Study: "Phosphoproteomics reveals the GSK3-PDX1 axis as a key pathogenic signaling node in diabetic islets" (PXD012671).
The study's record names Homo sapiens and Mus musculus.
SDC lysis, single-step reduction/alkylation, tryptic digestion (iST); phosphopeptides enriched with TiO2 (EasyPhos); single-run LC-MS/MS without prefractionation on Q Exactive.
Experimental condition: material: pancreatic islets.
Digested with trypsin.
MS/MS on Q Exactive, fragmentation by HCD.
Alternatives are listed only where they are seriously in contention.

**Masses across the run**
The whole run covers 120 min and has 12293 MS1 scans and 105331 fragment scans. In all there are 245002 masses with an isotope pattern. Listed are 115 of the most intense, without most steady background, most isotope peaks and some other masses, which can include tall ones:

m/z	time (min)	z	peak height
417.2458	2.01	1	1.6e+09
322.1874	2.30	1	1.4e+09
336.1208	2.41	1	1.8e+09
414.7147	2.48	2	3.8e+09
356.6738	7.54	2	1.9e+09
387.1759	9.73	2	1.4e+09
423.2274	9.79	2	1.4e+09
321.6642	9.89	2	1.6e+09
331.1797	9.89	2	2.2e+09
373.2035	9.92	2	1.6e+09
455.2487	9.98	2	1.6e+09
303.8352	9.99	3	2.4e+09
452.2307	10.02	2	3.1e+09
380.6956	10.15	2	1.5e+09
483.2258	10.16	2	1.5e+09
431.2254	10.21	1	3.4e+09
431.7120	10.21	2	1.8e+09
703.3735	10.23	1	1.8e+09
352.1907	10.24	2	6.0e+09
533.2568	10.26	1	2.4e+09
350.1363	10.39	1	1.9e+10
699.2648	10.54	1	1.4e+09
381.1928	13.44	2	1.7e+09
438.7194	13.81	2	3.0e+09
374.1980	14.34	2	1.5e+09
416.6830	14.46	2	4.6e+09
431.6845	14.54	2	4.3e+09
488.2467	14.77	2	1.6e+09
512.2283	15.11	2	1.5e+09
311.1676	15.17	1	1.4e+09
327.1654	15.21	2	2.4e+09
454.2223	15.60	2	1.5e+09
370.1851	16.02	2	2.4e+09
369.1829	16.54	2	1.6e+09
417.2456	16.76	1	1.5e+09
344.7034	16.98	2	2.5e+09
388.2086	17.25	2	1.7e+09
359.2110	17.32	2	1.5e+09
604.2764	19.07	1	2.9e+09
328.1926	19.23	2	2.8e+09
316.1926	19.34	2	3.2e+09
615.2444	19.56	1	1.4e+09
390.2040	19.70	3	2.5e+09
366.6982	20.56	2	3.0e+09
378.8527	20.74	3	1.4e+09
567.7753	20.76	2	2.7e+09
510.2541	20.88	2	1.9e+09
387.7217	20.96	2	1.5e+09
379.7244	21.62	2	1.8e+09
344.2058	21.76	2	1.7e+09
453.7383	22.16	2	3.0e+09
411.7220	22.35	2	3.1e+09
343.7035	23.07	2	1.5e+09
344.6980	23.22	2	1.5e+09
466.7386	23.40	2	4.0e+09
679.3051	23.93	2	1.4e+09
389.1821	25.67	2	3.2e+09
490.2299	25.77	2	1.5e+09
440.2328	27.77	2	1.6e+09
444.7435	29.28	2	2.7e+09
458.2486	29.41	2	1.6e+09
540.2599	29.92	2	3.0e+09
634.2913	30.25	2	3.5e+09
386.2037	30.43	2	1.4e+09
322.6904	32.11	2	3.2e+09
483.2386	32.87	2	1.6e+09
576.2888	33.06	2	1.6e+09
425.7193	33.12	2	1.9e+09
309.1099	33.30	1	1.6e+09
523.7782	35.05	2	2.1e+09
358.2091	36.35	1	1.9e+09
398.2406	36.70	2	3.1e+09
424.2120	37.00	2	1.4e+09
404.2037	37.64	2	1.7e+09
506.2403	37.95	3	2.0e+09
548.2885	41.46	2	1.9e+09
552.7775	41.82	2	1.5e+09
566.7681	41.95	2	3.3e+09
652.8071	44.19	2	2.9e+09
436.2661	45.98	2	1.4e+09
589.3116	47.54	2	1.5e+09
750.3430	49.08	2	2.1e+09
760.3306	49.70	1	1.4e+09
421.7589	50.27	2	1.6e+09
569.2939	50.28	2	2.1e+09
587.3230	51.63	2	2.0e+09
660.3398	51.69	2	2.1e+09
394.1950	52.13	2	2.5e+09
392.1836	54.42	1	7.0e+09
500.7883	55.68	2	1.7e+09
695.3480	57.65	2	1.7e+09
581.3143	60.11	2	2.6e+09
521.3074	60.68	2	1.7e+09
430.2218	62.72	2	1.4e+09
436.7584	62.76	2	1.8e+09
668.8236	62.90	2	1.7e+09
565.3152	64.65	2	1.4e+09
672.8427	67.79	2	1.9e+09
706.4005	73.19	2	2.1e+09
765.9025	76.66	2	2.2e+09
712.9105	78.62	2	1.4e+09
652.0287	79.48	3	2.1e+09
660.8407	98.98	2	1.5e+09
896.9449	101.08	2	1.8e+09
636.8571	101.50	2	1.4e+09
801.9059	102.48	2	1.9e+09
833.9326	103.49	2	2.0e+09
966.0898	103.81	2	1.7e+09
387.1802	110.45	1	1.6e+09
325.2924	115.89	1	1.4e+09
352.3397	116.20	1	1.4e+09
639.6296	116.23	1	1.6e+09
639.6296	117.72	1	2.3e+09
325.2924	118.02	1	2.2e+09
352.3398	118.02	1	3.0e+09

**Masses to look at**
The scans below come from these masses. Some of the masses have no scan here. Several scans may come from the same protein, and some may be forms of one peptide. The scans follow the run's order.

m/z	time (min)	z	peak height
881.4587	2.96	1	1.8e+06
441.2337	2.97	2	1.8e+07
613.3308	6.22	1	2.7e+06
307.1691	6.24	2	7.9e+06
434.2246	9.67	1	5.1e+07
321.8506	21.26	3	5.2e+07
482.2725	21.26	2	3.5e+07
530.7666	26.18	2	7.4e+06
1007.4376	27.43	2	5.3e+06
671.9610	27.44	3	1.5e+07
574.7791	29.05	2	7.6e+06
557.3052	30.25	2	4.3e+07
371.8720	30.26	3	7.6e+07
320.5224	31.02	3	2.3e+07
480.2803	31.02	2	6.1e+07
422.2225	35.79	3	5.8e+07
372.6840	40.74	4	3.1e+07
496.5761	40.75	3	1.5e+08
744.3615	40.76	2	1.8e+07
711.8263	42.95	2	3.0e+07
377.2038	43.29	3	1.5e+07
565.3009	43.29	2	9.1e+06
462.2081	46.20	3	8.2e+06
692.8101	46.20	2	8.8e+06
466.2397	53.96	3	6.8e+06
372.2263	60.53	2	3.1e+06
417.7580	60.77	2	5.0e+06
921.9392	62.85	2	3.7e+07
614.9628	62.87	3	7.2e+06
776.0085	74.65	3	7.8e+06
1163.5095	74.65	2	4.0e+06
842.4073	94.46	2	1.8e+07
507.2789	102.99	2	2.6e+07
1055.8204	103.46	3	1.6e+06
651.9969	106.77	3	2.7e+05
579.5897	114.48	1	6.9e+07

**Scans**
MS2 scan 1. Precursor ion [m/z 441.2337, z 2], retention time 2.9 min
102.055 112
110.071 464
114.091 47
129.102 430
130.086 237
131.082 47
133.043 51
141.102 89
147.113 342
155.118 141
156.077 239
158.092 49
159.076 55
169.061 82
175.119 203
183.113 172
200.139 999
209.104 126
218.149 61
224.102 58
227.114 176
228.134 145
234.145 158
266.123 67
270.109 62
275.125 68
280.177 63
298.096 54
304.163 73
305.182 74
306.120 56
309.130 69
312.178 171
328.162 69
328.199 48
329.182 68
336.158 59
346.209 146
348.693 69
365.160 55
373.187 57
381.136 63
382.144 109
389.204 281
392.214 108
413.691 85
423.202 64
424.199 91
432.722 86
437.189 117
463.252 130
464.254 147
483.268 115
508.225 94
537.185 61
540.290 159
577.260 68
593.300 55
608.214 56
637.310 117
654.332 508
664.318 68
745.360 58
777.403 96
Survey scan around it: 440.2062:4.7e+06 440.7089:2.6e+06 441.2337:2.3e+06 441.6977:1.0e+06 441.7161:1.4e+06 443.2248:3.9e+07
Assigned peaks:
m/z 200.139: a_2
m/z 654.332: y_6
m/z 110.071: imm(H)
m/z 129.102: y_1-H2O
m/z 147.113: y_1
m/z 130.086: y_1-NH3
m/z 540.290: y_5
m/z 346.209: y_3
m/z 228.134: b_2
m/z 437.189: internal NGHQ
m/z 637.310: y_6-NH3
m/z 483.268: y_4
m/z 432.722: precursor-NH3++
m/z 309.130: internal NGH
m/z 329.182: y_3-NH3
m/z 664.318: b_6
m/z 266.123: internal HQ
m/z 218.149: y_2
m/z 328.199: y_3-H2O
Best hit: NINGHQAK [0.99]
From: Metalloproteinase inhibitor 2 (TIMP2, P16035)

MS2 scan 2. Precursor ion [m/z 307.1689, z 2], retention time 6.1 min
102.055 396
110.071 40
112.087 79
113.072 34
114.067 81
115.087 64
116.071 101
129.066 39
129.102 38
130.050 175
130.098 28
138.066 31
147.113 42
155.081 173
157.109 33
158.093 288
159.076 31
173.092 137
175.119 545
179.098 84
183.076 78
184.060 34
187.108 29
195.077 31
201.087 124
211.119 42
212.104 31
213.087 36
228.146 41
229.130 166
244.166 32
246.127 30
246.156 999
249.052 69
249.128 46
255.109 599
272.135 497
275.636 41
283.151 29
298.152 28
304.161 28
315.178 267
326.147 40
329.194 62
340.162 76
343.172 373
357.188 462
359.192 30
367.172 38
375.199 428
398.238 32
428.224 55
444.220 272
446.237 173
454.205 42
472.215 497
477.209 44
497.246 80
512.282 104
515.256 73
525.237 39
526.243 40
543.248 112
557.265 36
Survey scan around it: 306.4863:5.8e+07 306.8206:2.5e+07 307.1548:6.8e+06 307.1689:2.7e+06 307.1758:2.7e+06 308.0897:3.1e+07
Assigned peaks:
m/z 512.282: y_6
m/z 147.113: y_1
m/z 129.102: y_1-H2O
m/z 398.238: y_4
m/z 244.166: y_2
m/z 159.076: b_2
Best hit: TGGPGPK [0.90]
From: Isobutyryl-CoA dehydrogenase, mitochondrial (ACAD8, Q9UKU7)

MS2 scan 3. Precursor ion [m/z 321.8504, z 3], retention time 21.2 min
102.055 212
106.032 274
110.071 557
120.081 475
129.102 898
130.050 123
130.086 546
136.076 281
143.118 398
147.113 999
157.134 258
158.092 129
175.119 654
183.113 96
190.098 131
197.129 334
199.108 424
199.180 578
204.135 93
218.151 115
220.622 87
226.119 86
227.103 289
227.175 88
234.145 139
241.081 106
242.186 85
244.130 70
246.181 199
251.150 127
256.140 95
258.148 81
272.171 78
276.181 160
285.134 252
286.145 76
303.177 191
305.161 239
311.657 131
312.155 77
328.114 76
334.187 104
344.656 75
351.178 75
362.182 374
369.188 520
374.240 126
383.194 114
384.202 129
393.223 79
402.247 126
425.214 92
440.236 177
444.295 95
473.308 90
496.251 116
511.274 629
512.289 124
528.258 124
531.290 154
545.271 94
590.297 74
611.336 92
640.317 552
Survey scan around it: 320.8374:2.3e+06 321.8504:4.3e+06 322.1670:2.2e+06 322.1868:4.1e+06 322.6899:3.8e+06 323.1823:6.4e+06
Assigned peaks:
m/z 175.119: y_1
m/z 511.274: y_4
m/z 199.180: a_2
m/z 110.071: imm(H)
m/z 640.317: y_5
m/z 369.188: y_6++
m/z 102.055: imm(E)
m/z 303.177: y_2
m/z 440.236: y_3
m/z 311.657: y_5-H2O++
m/z 158.092: y_1-NH3
m/z 256.140: y_4++
m/z 227.175: b_2
m/z 220.622: y_3++
Best hit: ILPEAHQR [0.99]
From: Valine--tRNA ligase (VARS1, P26640)

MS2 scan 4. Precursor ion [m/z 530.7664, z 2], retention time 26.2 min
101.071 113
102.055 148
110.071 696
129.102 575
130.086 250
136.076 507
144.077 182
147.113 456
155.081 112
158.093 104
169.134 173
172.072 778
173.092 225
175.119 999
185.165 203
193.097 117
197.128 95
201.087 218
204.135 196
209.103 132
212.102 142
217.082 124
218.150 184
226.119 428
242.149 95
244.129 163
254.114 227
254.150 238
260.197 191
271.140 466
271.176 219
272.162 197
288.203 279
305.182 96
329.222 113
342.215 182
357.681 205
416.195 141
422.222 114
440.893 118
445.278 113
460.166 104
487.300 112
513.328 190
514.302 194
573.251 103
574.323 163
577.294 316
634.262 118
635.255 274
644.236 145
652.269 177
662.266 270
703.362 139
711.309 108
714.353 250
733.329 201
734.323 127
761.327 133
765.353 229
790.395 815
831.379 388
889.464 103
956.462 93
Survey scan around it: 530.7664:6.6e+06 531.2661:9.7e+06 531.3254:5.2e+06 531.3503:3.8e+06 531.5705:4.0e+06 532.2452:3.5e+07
Assigned peaks:
m/z 790.395: y_7
m/z 172.072: b_2
m/z 129.102: y_1-H2O
m/z 271.140: b_3
m/z 147.113: y_1
m/z 226.119: internal GVS-H2O
m/z 130.086: y_1-NH3
m/z 254.114: b_3-NH3
m/z 218.150: y_2
m/z 144.077: a_2
m/z 244.129: internal GVS
m/z 574.323: y_5
m/z 102.055: imm(E)
m/z 703.362: y_6
m/z 445.278: y_4
m/z 460.166: internal SEEN
m/z 889.464: y_8
Best hit: NGVSEENLAK [0.99]
From: Syntaxin-binding protein 2 (STXBP2, Q15833)

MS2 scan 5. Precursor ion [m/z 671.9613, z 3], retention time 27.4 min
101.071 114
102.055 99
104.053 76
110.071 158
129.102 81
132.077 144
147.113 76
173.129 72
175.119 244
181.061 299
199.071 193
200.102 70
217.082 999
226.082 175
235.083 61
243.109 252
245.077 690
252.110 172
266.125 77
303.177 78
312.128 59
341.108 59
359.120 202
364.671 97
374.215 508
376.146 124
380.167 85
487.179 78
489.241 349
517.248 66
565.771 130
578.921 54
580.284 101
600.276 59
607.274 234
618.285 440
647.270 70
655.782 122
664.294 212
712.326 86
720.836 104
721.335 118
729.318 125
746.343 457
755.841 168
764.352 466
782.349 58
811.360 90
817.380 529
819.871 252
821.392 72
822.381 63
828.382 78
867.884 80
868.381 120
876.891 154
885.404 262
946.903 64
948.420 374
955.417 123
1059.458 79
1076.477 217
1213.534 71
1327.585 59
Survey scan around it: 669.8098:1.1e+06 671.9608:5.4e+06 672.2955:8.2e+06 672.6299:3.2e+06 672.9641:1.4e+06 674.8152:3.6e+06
Assigned peaks:
m/z 217.082: a_2
m/z 245.077: b_2
m/z 817.380: y_7
m/z 374.215: y_3
m/z 764.352: y_13++
m/z 746.343: y_6
m/z 618.285: y_5
m/z 948.420: y_8
m/z 489.241: y_4
m/z 885.404: y_15++
m/z 819.871: y_14-NH3++
m/z 243.109: internal NQ
m/z 175.119: y_1
m/z 607.274: y_10++
m/z 1076.477: y_9
m/z 664.294: y_11++
m/z 359.120: b_3
m/z 252.110: internal NH
m/z 755.841: y_13-NH3++
m/z 110.071: imm(H)
m/z 876.891: y_15-NH3++
m/z 729.318: y_6-NH3
m/z 655.782: y_11-NH3++
m/z 721.335: y_12++ isotope
m/z 101.071: imm(Q)
m/z 720.836: y_12++
m/z 102.055: imm(E)
m/z 364.671: y_6-H2O++
m/z 712.326: y_12-NH3++
m/z 380.167: internal NHQ
m/z 1059.458: y_9-NH3
m/z 303.177: y_2
m/z 487.179: b_4
m/z 828.382: y_14++
m/z 266.125: internal HQ
m/z 104.053: imm(M)
m/z 1213.534: y_10
m/z 200.102: internal AQ
m/z 1327.585: y_11
m/z 600.276: y_5-H2O
m/z 341.108: b_3-H2O
Best hit: DENQSINHQMAQEDAQR [0.99]
From: Annexin A7 (ANXA7, P20073)

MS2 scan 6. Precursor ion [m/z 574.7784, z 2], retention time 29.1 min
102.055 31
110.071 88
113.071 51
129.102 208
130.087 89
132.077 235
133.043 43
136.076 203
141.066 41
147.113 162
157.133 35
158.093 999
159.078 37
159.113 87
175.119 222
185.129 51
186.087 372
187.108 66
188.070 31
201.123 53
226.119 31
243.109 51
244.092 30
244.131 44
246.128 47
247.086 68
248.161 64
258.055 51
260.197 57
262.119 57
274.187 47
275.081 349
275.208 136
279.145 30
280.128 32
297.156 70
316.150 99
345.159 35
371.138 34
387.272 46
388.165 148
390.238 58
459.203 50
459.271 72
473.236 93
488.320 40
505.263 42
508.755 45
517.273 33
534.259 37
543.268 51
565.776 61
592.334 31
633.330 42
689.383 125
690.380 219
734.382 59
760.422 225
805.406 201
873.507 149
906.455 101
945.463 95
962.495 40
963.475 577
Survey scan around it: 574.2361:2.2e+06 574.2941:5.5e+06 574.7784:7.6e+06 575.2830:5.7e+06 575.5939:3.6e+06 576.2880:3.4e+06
Assigned peaks:
m/z 158.093: a_2
m/z 963.475: y_9
m/z 186.087: b_2
m/z 175.119: y_1
m/z 690.380: y_6
m/z 805.406: y_7
m/z 906.455: y_8
m/z 945.463: y_9-H2O
m/z 473.236: y_9-H2O++
m/z 565.776: precursor-H2O++
m/z 243.109: b_3
m/z 274.187: y_2
m/z 387.272: y_3
m/z 508.755: y_10-H2O++
m/z 141.066: internal GT-H2O
m/z 488.320: y_4
m/z 159.078: internal GT
Best hit: [Carbamidomethyl]-GAGTDDSTLVR [0.60]; else other [0.40]
From: Annexin A7 (ANXA7, P20073), if the peptide is right

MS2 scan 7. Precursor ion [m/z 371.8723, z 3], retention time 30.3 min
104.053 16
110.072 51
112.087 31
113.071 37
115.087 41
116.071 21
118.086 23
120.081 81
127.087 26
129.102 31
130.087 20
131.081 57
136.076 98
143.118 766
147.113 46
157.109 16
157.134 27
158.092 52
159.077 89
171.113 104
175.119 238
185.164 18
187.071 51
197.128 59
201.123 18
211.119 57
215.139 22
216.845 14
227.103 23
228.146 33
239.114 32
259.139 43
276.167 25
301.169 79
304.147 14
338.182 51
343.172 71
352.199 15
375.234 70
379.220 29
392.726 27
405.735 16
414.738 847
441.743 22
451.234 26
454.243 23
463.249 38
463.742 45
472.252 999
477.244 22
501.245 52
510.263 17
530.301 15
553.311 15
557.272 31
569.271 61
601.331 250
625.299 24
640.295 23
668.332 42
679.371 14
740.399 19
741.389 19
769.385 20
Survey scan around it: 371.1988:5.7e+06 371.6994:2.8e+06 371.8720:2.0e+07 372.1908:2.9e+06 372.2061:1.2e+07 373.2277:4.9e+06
Assigned peaks:
m/z 472.252: y_8++
m/z 414.738: y_7++
m/z 143.118: a_2
m/z 601.331: y_5
m/z 175.119: y_1
m/z 171.113: b_2
m/z 159.077: internal DA-CO
m/z 301.169: y_5++
m/z 343.172: internal DAR
m/z 375.234: y_3
m/z 158.092: y_1-NH3
m/z 187.071: internal DA
m/z 463.742: y_8-NH3++
m/z 259.139: y_2-NH3
m/z 463.249: y_8-H2O++
m/z 228.146: internal AR
m/z 112.087: imm(R-NH3)
m/z 379.220: y_6++
m/z 276.167: y_2
m/z 227.103: internal PE
m/z 454.243: internal ARPE
m/z 740.399: y_6-NH3
m/z 201.123: internal VT
m/z 157.109: y_1-H2O
m/z 405.735: y_7-H2O++
Best hit: GLDARPEVTR [0.99]
From: Cadherin-1 (CDH1, P12830)

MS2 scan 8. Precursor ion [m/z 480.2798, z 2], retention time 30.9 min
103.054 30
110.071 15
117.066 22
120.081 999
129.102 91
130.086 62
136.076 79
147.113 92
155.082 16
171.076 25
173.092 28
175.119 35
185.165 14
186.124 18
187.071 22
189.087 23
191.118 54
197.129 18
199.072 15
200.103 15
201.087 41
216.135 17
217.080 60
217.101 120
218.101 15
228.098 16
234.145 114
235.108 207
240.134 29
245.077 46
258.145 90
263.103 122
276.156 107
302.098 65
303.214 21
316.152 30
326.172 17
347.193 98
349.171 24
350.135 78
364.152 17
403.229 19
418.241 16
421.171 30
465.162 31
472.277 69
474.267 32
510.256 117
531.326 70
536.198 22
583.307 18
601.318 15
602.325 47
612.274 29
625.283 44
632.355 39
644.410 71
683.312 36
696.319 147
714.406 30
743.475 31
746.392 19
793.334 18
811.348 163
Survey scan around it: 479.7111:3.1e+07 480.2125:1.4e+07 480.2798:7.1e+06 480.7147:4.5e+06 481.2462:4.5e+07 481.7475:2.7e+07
Assigned peaks:
m/z 147.113: y_1
m/z 129.102: y_1-H2O
m/z 644.410: y_5
m/z 531.326: y_4
m/z 130.086: y_1-NH3
m/z 217.080: b_2
m/z 743.475: y_6
m/z 316.152: b_3
m/z 189.087: a_2
m/z 303.214: y_2
m/z 418.241: y_3
m/z 199.072: b_2-H2O
Best hit: TDVILDRK [0.90]
From: Normal mucosa of esophagus-specific gene 1 protein (NMES1, Q9C002)
Probably mixed in: FDADYAEK (2+), giving b_2 263.103, y_2 276.156, y_3 347.193, y_4 510.256, y_5 625.283, y_6 696.319, y_7 811.348

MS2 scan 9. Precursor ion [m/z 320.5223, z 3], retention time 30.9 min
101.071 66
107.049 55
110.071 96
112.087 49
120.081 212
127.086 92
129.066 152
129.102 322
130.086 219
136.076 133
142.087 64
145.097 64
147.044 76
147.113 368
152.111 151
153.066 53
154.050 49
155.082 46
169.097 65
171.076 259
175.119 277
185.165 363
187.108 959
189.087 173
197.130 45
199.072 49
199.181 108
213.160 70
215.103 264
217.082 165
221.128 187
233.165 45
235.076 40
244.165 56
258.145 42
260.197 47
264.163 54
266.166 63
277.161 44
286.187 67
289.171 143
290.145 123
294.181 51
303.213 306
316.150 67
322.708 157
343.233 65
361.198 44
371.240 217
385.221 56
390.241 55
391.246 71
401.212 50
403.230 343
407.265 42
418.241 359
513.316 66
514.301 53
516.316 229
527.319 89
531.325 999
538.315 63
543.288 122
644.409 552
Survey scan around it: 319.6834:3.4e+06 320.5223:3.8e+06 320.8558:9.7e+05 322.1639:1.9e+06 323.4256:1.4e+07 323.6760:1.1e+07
Same neutral mass as scan 8, in a different charge state and at about the same time. The peaks in common include scan 8's b_2, b_3, y_1, y_2, y_3, y_4 and y_5.
Assigned peaks:
m/z 531.325: y_4
m/z 644.409: y_5
m/z 147.113: y_1
m/z 418.241: y_3
m/z 129.102: y_1-H2O
m/z 303.213: y_2
m/z 130.086: y_1-NH3
m/z 189.087: a_2
m/z 217.082: b_2
m/z 322.708: y_5++
m/z 152.111: y_2++
m/z 316.150: b_3
m/z 286.187: y_2-NH3
m/z 513.316: y_4-H2O
m/z 266.166: y_4++
m/z 385.221: internal LDR
m/z 514.301: y_4-NH3
m/z 401.212: y_3-NH3
m/z 199.072: b_2-H2O
m/z 112.087: imm(R-NH3)
Best hit: TDVILDRK [0.99]
From: Normal mucosa of esophagus-specific gene 1 protein (NMES1, Q9C002)

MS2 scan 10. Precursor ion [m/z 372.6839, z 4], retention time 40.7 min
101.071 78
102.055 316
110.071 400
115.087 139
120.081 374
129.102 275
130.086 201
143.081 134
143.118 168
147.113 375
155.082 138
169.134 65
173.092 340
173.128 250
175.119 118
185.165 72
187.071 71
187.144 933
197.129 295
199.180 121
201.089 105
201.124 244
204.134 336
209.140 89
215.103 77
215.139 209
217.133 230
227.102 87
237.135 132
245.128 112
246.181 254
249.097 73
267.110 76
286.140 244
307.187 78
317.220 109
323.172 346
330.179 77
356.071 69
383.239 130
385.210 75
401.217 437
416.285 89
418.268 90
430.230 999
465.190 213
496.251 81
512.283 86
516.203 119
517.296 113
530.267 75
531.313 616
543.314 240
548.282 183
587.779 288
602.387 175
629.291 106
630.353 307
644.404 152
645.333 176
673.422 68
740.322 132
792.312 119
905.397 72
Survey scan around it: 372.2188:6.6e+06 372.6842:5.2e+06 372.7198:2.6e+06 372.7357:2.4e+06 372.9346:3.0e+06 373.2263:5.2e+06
Assigned peaks:
m/z 110.071: imm(H)
m/z 147.113: y_1
m/z 120.081: imm(F)
m/z 173.092: a_2
m/z 102.055: imm(E)
m/z 587.779: y_9++
m/z 129.102: y_1-H2O
m/z 246.181: y_2
m/z 130.086: y_1-NH3
m/z 383.239: y_3
m/z 516.203: internal DRED
m/z 201.089: b_2
m/z 512.283: y_4
m/z 330.179: y_5++
m/z 530.267: y_8++
Best hit: AELDREDFEHVK [0.99]
From: Cadherin-1 (CDH1, P12830)

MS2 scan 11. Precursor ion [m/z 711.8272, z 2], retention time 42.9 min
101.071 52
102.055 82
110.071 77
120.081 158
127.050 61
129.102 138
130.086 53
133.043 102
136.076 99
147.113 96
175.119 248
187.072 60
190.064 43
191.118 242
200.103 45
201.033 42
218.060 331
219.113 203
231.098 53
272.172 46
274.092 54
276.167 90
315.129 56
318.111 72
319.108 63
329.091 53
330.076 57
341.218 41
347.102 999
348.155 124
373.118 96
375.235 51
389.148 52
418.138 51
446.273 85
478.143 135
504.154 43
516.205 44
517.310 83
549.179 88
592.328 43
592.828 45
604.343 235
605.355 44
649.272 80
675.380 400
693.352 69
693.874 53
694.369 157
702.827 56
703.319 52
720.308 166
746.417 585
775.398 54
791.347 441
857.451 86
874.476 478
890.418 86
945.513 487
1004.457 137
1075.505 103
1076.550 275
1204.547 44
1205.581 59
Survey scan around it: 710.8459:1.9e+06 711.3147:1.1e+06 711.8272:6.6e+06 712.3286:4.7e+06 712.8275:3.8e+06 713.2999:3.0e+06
Assigned peaks:
m/z 347.102: b_3
m/z 746.417: y_8
m/z 945.513: y_10
m/z 874.476: y_9
m/z 675.380: y_7
m/z 218.060: b_2
m/z 1076.550: y_11
m/z 175.119: y_1
m/z 604.343: y_6
m/z 478.143: b_4
m/z 133.043: a_1
m/z 276.167: y_2
m/z 549.179: b_5
m/z 857.451: y_9-NH3
m/z 446.273: y_4
m/z 517.310: y_5
m/z 102.055: imm(E)
m/z 318.111: internal GEM
m/z 319.108: a_3
m/z 187.072: internal GE
m/z 702.827: precursor-H2O++
m/z 329.091: b_3-H2O
m/z 389.148: internal GEMA
m/z 101.071: imm(Q)
m/z 703.319: precursor-NH3++
m/z 375.235: y_3
m/z 200.103: internal AQ
m/z 190.064: a_2
Best hit: C[Carbamidomethyl]GEMAQAASAAVTR [0.99]
From: Valine--tRNA ligase (VARS1, P26640)

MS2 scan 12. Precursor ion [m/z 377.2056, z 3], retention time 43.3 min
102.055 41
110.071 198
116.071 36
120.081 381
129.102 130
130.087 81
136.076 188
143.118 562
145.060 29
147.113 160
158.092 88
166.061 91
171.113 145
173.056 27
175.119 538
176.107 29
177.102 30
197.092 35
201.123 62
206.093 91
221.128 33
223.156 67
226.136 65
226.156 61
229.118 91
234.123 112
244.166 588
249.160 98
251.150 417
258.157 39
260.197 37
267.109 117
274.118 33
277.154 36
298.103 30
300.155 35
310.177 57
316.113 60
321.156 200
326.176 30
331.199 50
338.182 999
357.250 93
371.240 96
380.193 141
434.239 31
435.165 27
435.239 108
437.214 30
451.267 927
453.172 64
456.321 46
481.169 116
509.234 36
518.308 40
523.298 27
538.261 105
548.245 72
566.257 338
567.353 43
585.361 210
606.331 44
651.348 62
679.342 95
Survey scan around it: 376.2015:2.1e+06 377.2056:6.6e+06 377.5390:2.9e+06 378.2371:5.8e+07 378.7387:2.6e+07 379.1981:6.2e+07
Assigned peaks:
m/z 338.182: y_2
m/z 451.267: y_3
m/z 143.118: internal GI-CO
m/z 175.119: y_1
m/z 251.150: b_2
m/z 566.257: b_5
m/z 321.156: y_2-NH3
m/z 110.071: imm(H)
m/z 136.076: imm(Y)
m/z 171.113: internal GI
m/z 380.193: b_3
m/z 267.109: internal HE
m/z 538.261: a_5
m/z 249.160: internal IY-CO
m/z 679.342: b_6
m/z 158.092: y_1-NH3
m/z 548.245: b_5-H2O
m/z 223.156: a_2
m/z 226.136: y_3++
m/z 453.172: internal HEEG
m/z 651.348: a_6
m/z 316.113: internal EEG
m/z 102.055: imm(E)
m/z 277.154: internal IY
m/z 509.234: b_4
m/z 300.155: internal EGI
m/z 434.239: y_3-NH3
m/z 298.103: internal EEG-H2O
Best hit: LHEEGIIYR [0.99]
From: Valine--tRNA ligase (VARS1, P26640)

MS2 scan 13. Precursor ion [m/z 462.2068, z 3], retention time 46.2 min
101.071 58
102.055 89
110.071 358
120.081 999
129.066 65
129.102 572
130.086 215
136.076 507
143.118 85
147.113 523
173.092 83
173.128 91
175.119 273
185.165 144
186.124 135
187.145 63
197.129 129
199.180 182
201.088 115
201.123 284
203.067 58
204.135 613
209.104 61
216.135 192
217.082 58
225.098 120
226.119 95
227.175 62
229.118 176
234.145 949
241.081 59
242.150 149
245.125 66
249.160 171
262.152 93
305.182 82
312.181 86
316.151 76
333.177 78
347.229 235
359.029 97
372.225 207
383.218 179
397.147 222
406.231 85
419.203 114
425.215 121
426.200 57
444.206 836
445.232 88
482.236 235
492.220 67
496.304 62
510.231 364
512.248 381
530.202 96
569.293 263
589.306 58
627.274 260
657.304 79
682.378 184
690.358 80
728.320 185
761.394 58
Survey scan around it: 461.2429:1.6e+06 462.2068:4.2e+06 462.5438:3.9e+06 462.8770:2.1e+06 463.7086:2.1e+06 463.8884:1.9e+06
Assigned peaks:
m/z 120.081: imm(F)
m/z 136.076: imm(Y)
m/z 512.248: y_4
m/z 510.231: b_5
m/z 110.071: imm(H)
m/z 175.119: y_1
m/z 627.274: y_5
m/z 482.236: a_5
m/z 397.147: b_4
m/z 728.320: y_6
m/z 425.215: y_3
m/z 225.098: b_2
m/z 262.152: y_2
m/z 657.304: b_6
m/z 492.220: b_5-H2O
m/z 245.125: y_2-NH3
Best hit: HSDGIFTDSYSR [0.90]
From: Pituitary adenylate cyclase-activating polypeptide (ADCYAP1, P18509)

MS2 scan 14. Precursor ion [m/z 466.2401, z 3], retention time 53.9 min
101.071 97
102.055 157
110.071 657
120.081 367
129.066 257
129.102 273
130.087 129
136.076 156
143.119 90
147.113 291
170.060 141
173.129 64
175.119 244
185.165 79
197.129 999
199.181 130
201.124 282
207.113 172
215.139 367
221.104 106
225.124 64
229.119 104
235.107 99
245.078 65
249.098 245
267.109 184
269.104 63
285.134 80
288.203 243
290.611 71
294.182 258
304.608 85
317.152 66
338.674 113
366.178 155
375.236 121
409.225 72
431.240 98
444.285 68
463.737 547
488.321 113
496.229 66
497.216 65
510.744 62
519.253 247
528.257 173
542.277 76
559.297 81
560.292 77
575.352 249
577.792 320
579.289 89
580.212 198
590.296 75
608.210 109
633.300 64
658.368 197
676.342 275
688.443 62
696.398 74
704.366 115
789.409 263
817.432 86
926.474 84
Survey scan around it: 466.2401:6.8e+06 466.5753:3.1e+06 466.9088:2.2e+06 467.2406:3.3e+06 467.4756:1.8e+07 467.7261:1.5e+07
Assigned peaks:
m/z 110.071: imm(H)
m/z 463.737: y_7++
m/z 215.139: a_2
m/z 120.081: imm(F)
m/z 577.792: y_9++
m/z 147.113: y_1
m/z 201.124: internal VE-CO
m/z 129.102: y_1-H2O
m/z 789.409: y_6
m/z 294.182: y_2
m/z 519.253: y_8-H2O++
m/z 249.098: internal EH-H2O
m/z 658.368: y_5
m/z 267.109: internal EH
m/z 528.257: y_8++
m/z 102.055: a_1
m/z 366.178: internal VEH
m/z 130.087: y_1-NH3
m/z 229.119: internal VE
m/z 431.240: y_3
m/z 101.071: imm(Q)
m/z 926.474: y_7
m/z 559.297: y_4
m/z 285.134: internal HF
m/z 542.277: y_4-NH3
m/z 590.296: b_5-H2O
m/z 497.216: internal VEHM
m/z 225.124: b_2-H2O
Best hit: EIVEHMVQHFK [0.99]
From: Protein argonaute-2 (AGO2, Q9UKV8)

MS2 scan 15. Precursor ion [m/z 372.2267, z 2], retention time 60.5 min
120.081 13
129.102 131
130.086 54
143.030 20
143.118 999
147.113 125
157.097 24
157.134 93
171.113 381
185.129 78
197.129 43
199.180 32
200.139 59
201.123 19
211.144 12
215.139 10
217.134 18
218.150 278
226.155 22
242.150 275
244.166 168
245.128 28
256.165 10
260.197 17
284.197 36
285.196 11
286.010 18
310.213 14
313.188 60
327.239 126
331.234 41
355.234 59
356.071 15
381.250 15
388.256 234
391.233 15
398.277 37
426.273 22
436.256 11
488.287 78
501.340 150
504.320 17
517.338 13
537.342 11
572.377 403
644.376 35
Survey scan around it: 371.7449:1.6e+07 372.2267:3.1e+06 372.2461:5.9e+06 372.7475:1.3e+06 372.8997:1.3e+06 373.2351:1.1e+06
Assigned peaks:
m/z 244.166: y_2
m/z 129.102: a_2
m/z 147.113: y_1
m/z 488.287: y_4
m/z 130.086: y_1-NH3
m/z 644.376: y_6
m/z 157.097: b_2
m/z 226.155: y_2-H2O
m/z 391.233: y_3
m/z 120.081: imm(F)
m/z 256.165: b_3
Best hit: VGVPFPK [0.99]
From: MOB kinase activator 3B (MOB3B, Q86TA1) (or a close relative)

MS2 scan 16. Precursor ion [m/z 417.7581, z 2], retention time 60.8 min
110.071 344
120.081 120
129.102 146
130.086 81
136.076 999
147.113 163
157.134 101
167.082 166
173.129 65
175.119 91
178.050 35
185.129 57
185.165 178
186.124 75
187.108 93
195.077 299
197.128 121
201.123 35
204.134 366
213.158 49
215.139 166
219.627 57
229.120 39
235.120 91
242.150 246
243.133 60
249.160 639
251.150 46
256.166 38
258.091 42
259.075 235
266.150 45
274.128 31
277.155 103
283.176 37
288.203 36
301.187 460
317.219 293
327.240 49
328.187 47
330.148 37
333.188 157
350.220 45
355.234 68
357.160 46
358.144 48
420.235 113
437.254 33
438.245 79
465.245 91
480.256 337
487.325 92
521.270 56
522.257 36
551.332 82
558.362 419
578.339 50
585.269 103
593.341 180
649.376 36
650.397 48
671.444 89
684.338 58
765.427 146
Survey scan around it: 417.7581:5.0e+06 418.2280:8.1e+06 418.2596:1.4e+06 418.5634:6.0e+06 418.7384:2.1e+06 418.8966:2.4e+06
Assigned peaks:
m/z 136.076: imm(Y)
m/z 249.160: a_2
m/z 558.362: y_6
m/z 204.134: y_2
m/z 317.219: y_3
m/z 242.150: internal AAV
m/z 147.113: y_1
m/z 129.102: y_1-H2O
m/z 277.155: b_2
m/z 187.108: y_2-NH3
m/z 487.325: y_5
m/z 671.444: y_7
m/z 130.086: y_1-NH3
m/z 186.124: y_2-H2O
m/z 355.234: internal LAAV
m/z 256.166: internal LAA
Best hit: YLAAVLGK [0.99]
From: Pituitary adenylate cyclase-activating polypeptide (ADCYAP1, P18509)
Probably mixed in: QM[Oxidation]VIDVLHPGK (3+), giving y_3 301.187, y_4 438.245, y_5 551.332, y_6 650.397, y_7 765.427

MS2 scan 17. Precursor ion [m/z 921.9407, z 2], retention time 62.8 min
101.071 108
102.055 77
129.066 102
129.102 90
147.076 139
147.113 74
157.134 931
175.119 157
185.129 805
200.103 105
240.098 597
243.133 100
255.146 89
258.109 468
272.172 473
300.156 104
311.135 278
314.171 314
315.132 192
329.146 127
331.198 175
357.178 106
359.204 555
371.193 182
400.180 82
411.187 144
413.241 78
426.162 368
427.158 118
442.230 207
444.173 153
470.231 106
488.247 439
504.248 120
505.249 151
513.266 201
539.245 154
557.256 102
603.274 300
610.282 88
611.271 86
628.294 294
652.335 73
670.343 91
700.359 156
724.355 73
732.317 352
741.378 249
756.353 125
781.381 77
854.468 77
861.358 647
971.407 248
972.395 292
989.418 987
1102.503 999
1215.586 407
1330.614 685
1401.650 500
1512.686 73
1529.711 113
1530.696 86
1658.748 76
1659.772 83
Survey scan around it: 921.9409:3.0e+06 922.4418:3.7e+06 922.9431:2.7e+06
Assigned peaks:
m/z 1102.503: y_9
m/z 989.418: y_8
m/z 157.134: a_2
m/z 185.129: b_2
m/z 1330.614: y_11
m/z 861.358: y_7
m/z 240.098: internal EQ-H2O
m/z 359.204: y_3
m/z 1401.650: y_12
m/z 272.172: y_2
m/z 258.109: internal EQ
m/z 488.247: y_4
m/z 1215.586: y_10
m/z 732.317: y_6
m/z 314.171: b_3
m/z 603.274: y_5
m/z 628.294: b_6
m/z 972.395: y_8-NH3
m/z 311.135: internal EQA-H2O
m/z 741.378: b_7
m/z 971.407: y_8-H2O
m/z 442.230: b_4
m/z 513.266: b_5
m/z 315.132: internal QAD
m/z 371.193: internal IEQ
m/z 175.119: y_1
m/z 444.173: internal EQAD
m/z 329.146: internal EQA
m/z 756.353: y_13-H2O++
m/z 1529.711: y_13
m/z 101.071: imm(Q)
m/z 470.231: y_4-H2O
m/z 200.103: internal QA
m/z 300.156: internal ADL
m/z 243.133: internal IE
m/z 255.146: y_2-NH3
m/z 610.282: b_6-H2O
m/z 611.271: b_6-NH3
m/z 413.241: internal ADLL
m/z 854.468: b_8
m/z 102.055: imm(E)
m/z 1658.748: y_14
m/z 724.355: b_7-NH3
m/z 1512.686: y_13-NH3
Best hit: AIEQADLLQEEDESPR [0.99]
From: AP-1 complex subunit sigma-1A (AP1S1, P61966)

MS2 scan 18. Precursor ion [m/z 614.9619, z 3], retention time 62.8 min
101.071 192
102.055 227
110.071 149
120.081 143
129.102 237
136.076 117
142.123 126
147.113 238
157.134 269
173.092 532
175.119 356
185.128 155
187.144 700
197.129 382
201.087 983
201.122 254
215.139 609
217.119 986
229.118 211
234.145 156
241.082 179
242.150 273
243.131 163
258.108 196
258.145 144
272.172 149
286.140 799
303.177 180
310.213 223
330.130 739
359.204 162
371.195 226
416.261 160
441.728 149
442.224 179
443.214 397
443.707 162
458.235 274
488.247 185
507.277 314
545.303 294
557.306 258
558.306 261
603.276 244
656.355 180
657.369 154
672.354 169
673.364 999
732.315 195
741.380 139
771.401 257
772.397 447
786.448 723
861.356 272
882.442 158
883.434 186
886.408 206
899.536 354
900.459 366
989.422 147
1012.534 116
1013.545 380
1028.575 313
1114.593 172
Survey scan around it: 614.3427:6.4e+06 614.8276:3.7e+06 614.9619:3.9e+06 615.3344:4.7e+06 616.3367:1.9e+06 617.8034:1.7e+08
The same neutral mass as scan 17, at another charge and at about the same time. The peaks in common include that scan's y_1, y_2, y_3, y_4, y_5, y_6, y_7 and y_8.
Assigned peaks:
m/z 175.119: y_1
m/z 861.356: y_7
m/z 157.134: a_2
m/z 603.276: y_5
m/z 102.055: imm(E)
m/z 886.408: y_15++
m/z 732.315: y_6
m/z 101.071: imm(Q)
m/z 488.247: y_4
m/z 442.224: b_4
m/z 359.204: y_3
m/z 185.128: b_2
m/z 272.172: y_2
m/z 989.422: y_8
m/z 741.380: b_7
Best hit: AIEQADLLQEEDESPR [0.90]
From: AP-1 complex subunit sigma-1A (AP1S1, P61966)

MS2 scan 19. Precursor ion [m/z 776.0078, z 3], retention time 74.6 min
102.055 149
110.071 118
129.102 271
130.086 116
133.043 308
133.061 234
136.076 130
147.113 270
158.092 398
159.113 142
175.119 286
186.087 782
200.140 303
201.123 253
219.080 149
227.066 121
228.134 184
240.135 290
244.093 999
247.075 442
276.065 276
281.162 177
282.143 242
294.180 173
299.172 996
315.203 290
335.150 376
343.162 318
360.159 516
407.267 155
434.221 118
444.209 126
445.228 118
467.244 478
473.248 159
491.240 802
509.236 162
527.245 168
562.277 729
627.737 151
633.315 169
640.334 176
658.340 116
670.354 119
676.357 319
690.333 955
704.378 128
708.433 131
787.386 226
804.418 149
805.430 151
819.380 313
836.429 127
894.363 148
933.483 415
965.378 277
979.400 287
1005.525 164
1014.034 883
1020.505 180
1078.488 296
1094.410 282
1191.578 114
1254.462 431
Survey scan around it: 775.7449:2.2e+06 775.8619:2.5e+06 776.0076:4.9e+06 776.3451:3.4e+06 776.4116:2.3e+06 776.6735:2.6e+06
Assigned peaks:
m/z 244.093: b_2
m/z 690.333: y_7
m/z 491.240: y_4
m/z 562.277: y_5
m/z 1254.462: y_11
m/z 158.092: y_1-NH3
m/z 335.150: y_2
m/z 343.162: b_3
m/z 819.380: y_8
m/z 133.043: imm(C(cam))
m/z 175.119: y_1
m/z 787.386: b_7
m/z 228.134: internal AGV
m/z 640.334: b_6-H2O
m/z 633.315: y_6
m/z 527.245: b_5-H2O
m/z 627.737: y_11++
m/z 102.055: imm(E)
m/z 444.209: b_4
m/z 227.066: b_2-NH3
m/z 445.228: internal TTLE
m/z 434.221: y_3
m/z 658.340: b_6
Best hit: DQVTTLEVSVC[Carbamidomethyl]DC[Carbamidomethyl]EGAAGVC[Carbamidomethyl]R [0.99]
From: Cadherin-1 (CDH1, P12830)
Probably mixed in: NALPPVLTTVNGQSPPEHSAPAK (3+), giving y_1 147.113, b_2 186.087, b_3 299.172, y_3 315.203, y_8 836.429, y_9 933.483, y_10 1020.505

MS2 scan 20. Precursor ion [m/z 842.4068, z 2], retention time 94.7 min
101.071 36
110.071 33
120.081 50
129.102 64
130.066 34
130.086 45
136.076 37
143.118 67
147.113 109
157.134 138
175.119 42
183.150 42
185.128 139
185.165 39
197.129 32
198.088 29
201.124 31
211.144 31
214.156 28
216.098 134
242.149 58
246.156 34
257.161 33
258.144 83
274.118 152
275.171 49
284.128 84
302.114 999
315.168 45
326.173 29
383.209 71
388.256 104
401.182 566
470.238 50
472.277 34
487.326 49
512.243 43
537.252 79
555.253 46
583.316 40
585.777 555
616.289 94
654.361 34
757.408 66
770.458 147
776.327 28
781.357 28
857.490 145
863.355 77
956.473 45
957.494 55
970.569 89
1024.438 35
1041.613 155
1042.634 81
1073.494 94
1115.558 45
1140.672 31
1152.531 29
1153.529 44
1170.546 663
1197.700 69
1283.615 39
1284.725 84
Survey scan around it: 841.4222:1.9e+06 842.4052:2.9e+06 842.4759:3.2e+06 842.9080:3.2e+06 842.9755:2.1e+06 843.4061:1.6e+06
Assigned peaks:
m/z 302.114: b_2
m/z 1170.546: y_10
m/z 401.182: b_3
m/z 585.777: y_10++
m/z 274.118: a_2
m/z 147.113: y_1
m/z 1073.494: y_9
m/z 616.289: y_5
m/z 258.144: y_2-H2O
m/z 537.252: y_9++
m/z 863.355: y_7
m/z 129.102: y_1-H2O
m/z 130.086: y_1-NH3
m/z 1153.529: y_10-NH3
m/z 183.150: internal IP-CO
m/z 211.144: internal IP
m/z 201.124: internal IS
m/z 1152.531: y_10-H2O
m/z 776.327: y_6
Best hit: DWVIPPISC[Carbamidomethyl]PENEK [0.99]
From: Cadherin-1 (CDH1, P12830)
Probably mixed in: AISQSGVALSPWVIQK (2+), giving b_2 185.128, y_2 275.171, y_3 388.256, y_4 487.326, y_6 770.458, y_7 857.490, y_8 970.569, y_9 1041.613, y_10 1140.672, y_11 1197.700, y_12 1284.725

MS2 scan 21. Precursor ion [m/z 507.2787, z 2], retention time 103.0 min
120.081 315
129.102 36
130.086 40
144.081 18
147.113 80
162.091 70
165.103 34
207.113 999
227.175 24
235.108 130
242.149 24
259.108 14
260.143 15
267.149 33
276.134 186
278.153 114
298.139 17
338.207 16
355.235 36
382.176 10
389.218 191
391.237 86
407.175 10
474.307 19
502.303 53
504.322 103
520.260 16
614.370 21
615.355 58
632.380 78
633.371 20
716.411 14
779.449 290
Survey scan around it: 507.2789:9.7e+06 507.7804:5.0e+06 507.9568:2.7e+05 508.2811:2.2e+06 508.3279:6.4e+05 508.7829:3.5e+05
Assigned peaks:
m/z 207.113: a_2
m/z 120.081: imm(F)
m/z 779.449: y_6
m/z 389.218: internal FQL
m/z 276.134: internal FQ
m/z 235.108: b_2
m/z 278.153: y_2
m/z 504.322: y_4
m/z 391.237: y_3
m/z 147.113: y_1
m/z 632.380: y_5
m/z 615.355: y_5-NH3
m/z 502.303: internal FQLL
m/z 130.086: y_1-NH3
m/z 355.235: internal QLL
m/z 129.102: y_1-H2O
m/z 242.149: internal QL
m/z 227.175: internal LL
m/z 260.143: y_2-H2O
m/z 382.176: b_3
Best hit: SFFQLLMK [0.99]
From: Normal mucosa of esophagus-specific gene 1 protein (NMES1, Q9C002)

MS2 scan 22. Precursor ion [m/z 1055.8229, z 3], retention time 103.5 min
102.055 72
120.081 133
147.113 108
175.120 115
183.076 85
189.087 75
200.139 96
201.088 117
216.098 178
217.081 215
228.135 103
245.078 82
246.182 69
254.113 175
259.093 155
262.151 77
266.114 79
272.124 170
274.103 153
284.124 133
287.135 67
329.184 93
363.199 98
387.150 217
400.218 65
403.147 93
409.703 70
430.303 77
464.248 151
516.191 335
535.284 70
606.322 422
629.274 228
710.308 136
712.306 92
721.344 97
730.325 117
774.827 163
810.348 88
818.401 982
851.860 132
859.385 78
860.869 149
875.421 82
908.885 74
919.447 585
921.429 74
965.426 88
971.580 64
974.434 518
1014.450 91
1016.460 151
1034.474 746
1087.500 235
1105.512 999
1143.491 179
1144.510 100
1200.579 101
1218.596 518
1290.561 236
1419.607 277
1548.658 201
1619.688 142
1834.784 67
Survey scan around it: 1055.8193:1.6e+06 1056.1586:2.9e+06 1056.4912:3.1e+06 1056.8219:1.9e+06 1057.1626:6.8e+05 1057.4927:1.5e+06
Assigned peaks:
m/z 1105.512: y_11
m/z 818.401: y_8
m/z 1034.474: y_10
m/z 919.447: y_9
m/z 974.434: b_17++
m/z 1218.596: y_12
m/z 606.322: y_6
m/z 516.191: b_5
m/z 1419.607: b_12
m/z 1290.561: b_11
m/z 1087.500: y_11-H2O
m/z 629.274: b_6
m/z 387.150: b_4
m/z 217.081: internal DT
m/z 1548.658: b_13
m/z 1143.491: b_10
m/z 216.098: internal TN
m/z 254.113: b_3-H2O
m/z 272.124: b_3
m/z 774.827: b_13++
m/z 259.093: internal EE
m/z 274.103: internal SAD
m/z 1016.460: y_10-H2O
m/z 464.248: y_4
m/z 860.869: b_15++
m/z 1619.688: b_14
m/z 710.308: b_12++
m/z 120.081: imm(F)
m/z 284.124: internal PDA
m/z 851.860: b_15-H2O++
m/z 730.325: b_7
m/z 201.088: b_2
m/z 175.120: y_1
m/z 228.135: internal NL
m/z 1200.579: y_12-H2O
m/z 363.199: y_3
m/z 721.344: y_7
m/z 200.139: internal NL-CO
m/z 403.147: internal SADE
m/z 329.184: internal TNL
m/z 712.306: b_7-H2O
m/z 1014.450: b_9
m/z 965.426: b_17-H2O++
m/z 810.348: b_14++
m/z 183.076: b_2-H2O
m/z 245.078: internal DE
m/z 859.385: b_8-H2O
m/z 262.151: y_2
m/z 189.087: internal TS
m/z 908.885: b_16-H2O++
m/z 102.055: imm(E)
m/z 535.284: y_5
m/z 409.703: y_8++
m/z 287.135: internal ATN
m/z 1834.784: b_16
m/z 400.218: internal ATNL
Best hit: [Acetyl]-ASADELTFHEFEEATNLLADTPDAATTSR [0.99]
From: Protein YIPF2 (YIPF2, Q9BWQ6)

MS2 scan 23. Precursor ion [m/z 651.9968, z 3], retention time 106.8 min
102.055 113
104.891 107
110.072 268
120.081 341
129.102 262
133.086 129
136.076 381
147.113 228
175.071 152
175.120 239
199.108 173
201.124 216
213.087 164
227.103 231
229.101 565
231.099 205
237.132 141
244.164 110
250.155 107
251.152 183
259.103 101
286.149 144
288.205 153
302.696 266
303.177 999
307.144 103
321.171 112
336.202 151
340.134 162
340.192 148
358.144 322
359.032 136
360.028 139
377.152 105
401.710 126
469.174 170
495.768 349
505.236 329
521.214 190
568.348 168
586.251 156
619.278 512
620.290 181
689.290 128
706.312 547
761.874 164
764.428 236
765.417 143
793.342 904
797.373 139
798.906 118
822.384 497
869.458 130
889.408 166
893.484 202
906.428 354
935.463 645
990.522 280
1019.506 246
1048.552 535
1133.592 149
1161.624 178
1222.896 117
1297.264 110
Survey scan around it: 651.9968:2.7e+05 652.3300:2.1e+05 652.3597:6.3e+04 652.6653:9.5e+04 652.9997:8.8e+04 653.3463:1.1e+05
Assigned peaks:
m/z 303.177: y_2
m/z 793.342: y_7
m/z 935.463: b_8
m/z 229.101: a_2
m/z 706.312: y_6
m/z 1048.552: b_9
m/z 619.278: y_5
m/z 822.384: b_7
m/z 906.428: y_8
m/z 505.236: y_4
m/z 358.144: b_3
m/z 110.072: imm(H)
m/z 1019.506: y_9
m/z 175.120: y_1
m/z 201.124: internal LS
m/z 231.099: internal TE
m/z 251.152: internal HI
m/z 1161.624: b_10
m/z 469.174: b_4-H2O
m/z 889.408: y_8-NH3
m/z 213.087: internal TE-H2O
m/z 340.134: b_3-H2O
m/z 586.251: b_5
m/z 175.071: internal SS
m/z 336.202: internal VVH
m/z 286.149: y_2-NH3
m/z 237.132: internal VH
m/z 689.290: y_6-NH3
m/z 798.906: y_14++
m/z 102.055: imm(E)
Best hit: C[Pyro-carbamidomethyl]LTEVVHILLSSNSDQR [0.70]; else other [0.30]
From: Neurobeachin-like protein 1 (NBEAL1, Q6ZS30), if the peptide is right

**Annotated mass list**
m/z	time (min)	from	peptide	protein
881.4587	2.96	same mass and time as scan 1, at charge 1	NINGHQAK	TIMP2
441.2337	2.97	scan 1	NINGHQAK	TIMP2
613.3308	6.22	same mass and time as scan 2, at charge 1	TGGPGPK	ACAD8
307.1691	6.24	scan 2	TGGPGPK	ACAD8
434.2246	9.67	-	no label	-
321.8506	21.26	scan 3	ILPEAHQR	VARS1
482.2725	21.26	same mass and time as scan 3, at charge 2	ILPEAHQR	VARS1
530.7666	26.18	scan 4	NGVSEENLAK	STXBP2
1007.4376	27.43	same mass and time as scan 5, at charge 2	DENQSINHQMAQEDAQR	ANXA7
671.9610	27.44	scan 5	DENQSINHQMAQEDAQR	ANXA7
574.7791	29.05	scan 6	[Carbamidomethyl]-GAGTDDSTLVR (uncertain)	ANXA7, if the peptide is right
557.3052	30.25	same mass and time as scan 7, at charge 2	GLDARPEVTR	CDH1
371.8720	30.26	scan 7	GLDARPEVTR	CDH1
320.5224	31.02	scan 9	TDVILDRK	NMES1
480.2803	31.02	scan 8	TDVILDRK	NMES1
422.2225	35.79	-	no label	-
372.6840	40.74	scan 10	AELDREDFEHVK	CDH1
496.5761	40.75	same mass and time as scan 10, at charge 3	AELDREDFEHVK	CDH1
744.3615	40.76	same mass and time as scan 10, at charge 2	AELDREDFEHVK	CDH1
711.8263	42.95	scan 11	C[Carbamidomethyl]GEMAQAASAAVTR	VARS1
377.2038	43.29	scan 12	LHEEGIIYR	VARS1
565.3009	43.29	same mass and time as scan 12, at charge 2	LHEEGIIYR	VARS1
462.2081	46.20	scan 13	HSDGIFTDSYSR	ADCYAP1
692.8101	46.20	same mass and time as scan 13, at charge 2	HSDGIFTDSYSR	ADCYAP1
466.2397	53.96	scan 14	EIVEHMVQHFK	AGO2
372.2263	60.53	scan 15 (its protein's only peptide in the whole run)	VGVPFPK	MOB3B (or a close relative) (rests on one peptide)
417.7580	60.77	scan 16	YLAAVLGK	ADCYAP1
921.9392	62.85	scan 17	AIEQADLLQEEDESPR	AP1S1
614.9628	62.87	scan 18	AIEQADLLQEEDESPR	AP1S1
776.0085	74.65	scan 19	DQVTTLEVSVC[Carbamidomethyl]DC[Carbamidomethyl]EGAAGVC[Carbamidomethyl]R	CDH1
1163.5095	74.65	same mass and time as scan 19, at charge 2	DQVTTLEVSVC[Carbamidomethyl]DC[Carbamidomethyl]EGAAGVC[Carbamidomethyl]R	CDH1
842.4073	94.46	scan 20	DWVIPPISC[Carbamidomethyl]PENEK	CDH1
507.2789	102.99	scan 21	SFFQLLMK	NMES1
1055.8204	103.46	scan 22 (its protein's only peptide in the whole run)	[Acetyl]-ASADELTFHEFEEATNLLADTPDAATTSR	YIPF2 (rests on one peptide)
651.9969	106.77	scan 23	C[Pyro-carbamidomethyl]LTEVVHILLSSNSDQR (uncertain)	NBEAL1, if the peptide is right
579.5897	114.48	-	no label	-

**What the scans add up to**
- Scans 3, 11 and 12: 3 peptides of Valine--tRNA ligase (VARS1, P26640). These scans cover residues 462-470, 682-695 and 700-707 of its 1264 residues.
- Scans 7, 10, 19 and 20: 4 peptides of Cadherin-1 (CDH1, P12830). These scans cover residues 155-168, 546-557, 676-696 and 775-784 of its 882 residues.
- Scans 8, 9 and 21: 2 peptides of Normal mucosa of esophagus-specific gene 1 protein (NMES1, Q9C002). These scans cover residues 2-9 and 38-45 of its 83 residues.
- Scans 13 and 16: 2 peptides of Pituitary adenylate cyclase-activating polypeptide (ADCYAP1, P18509). These scans cover residues 132-143 and 153-160 of its 176 residues.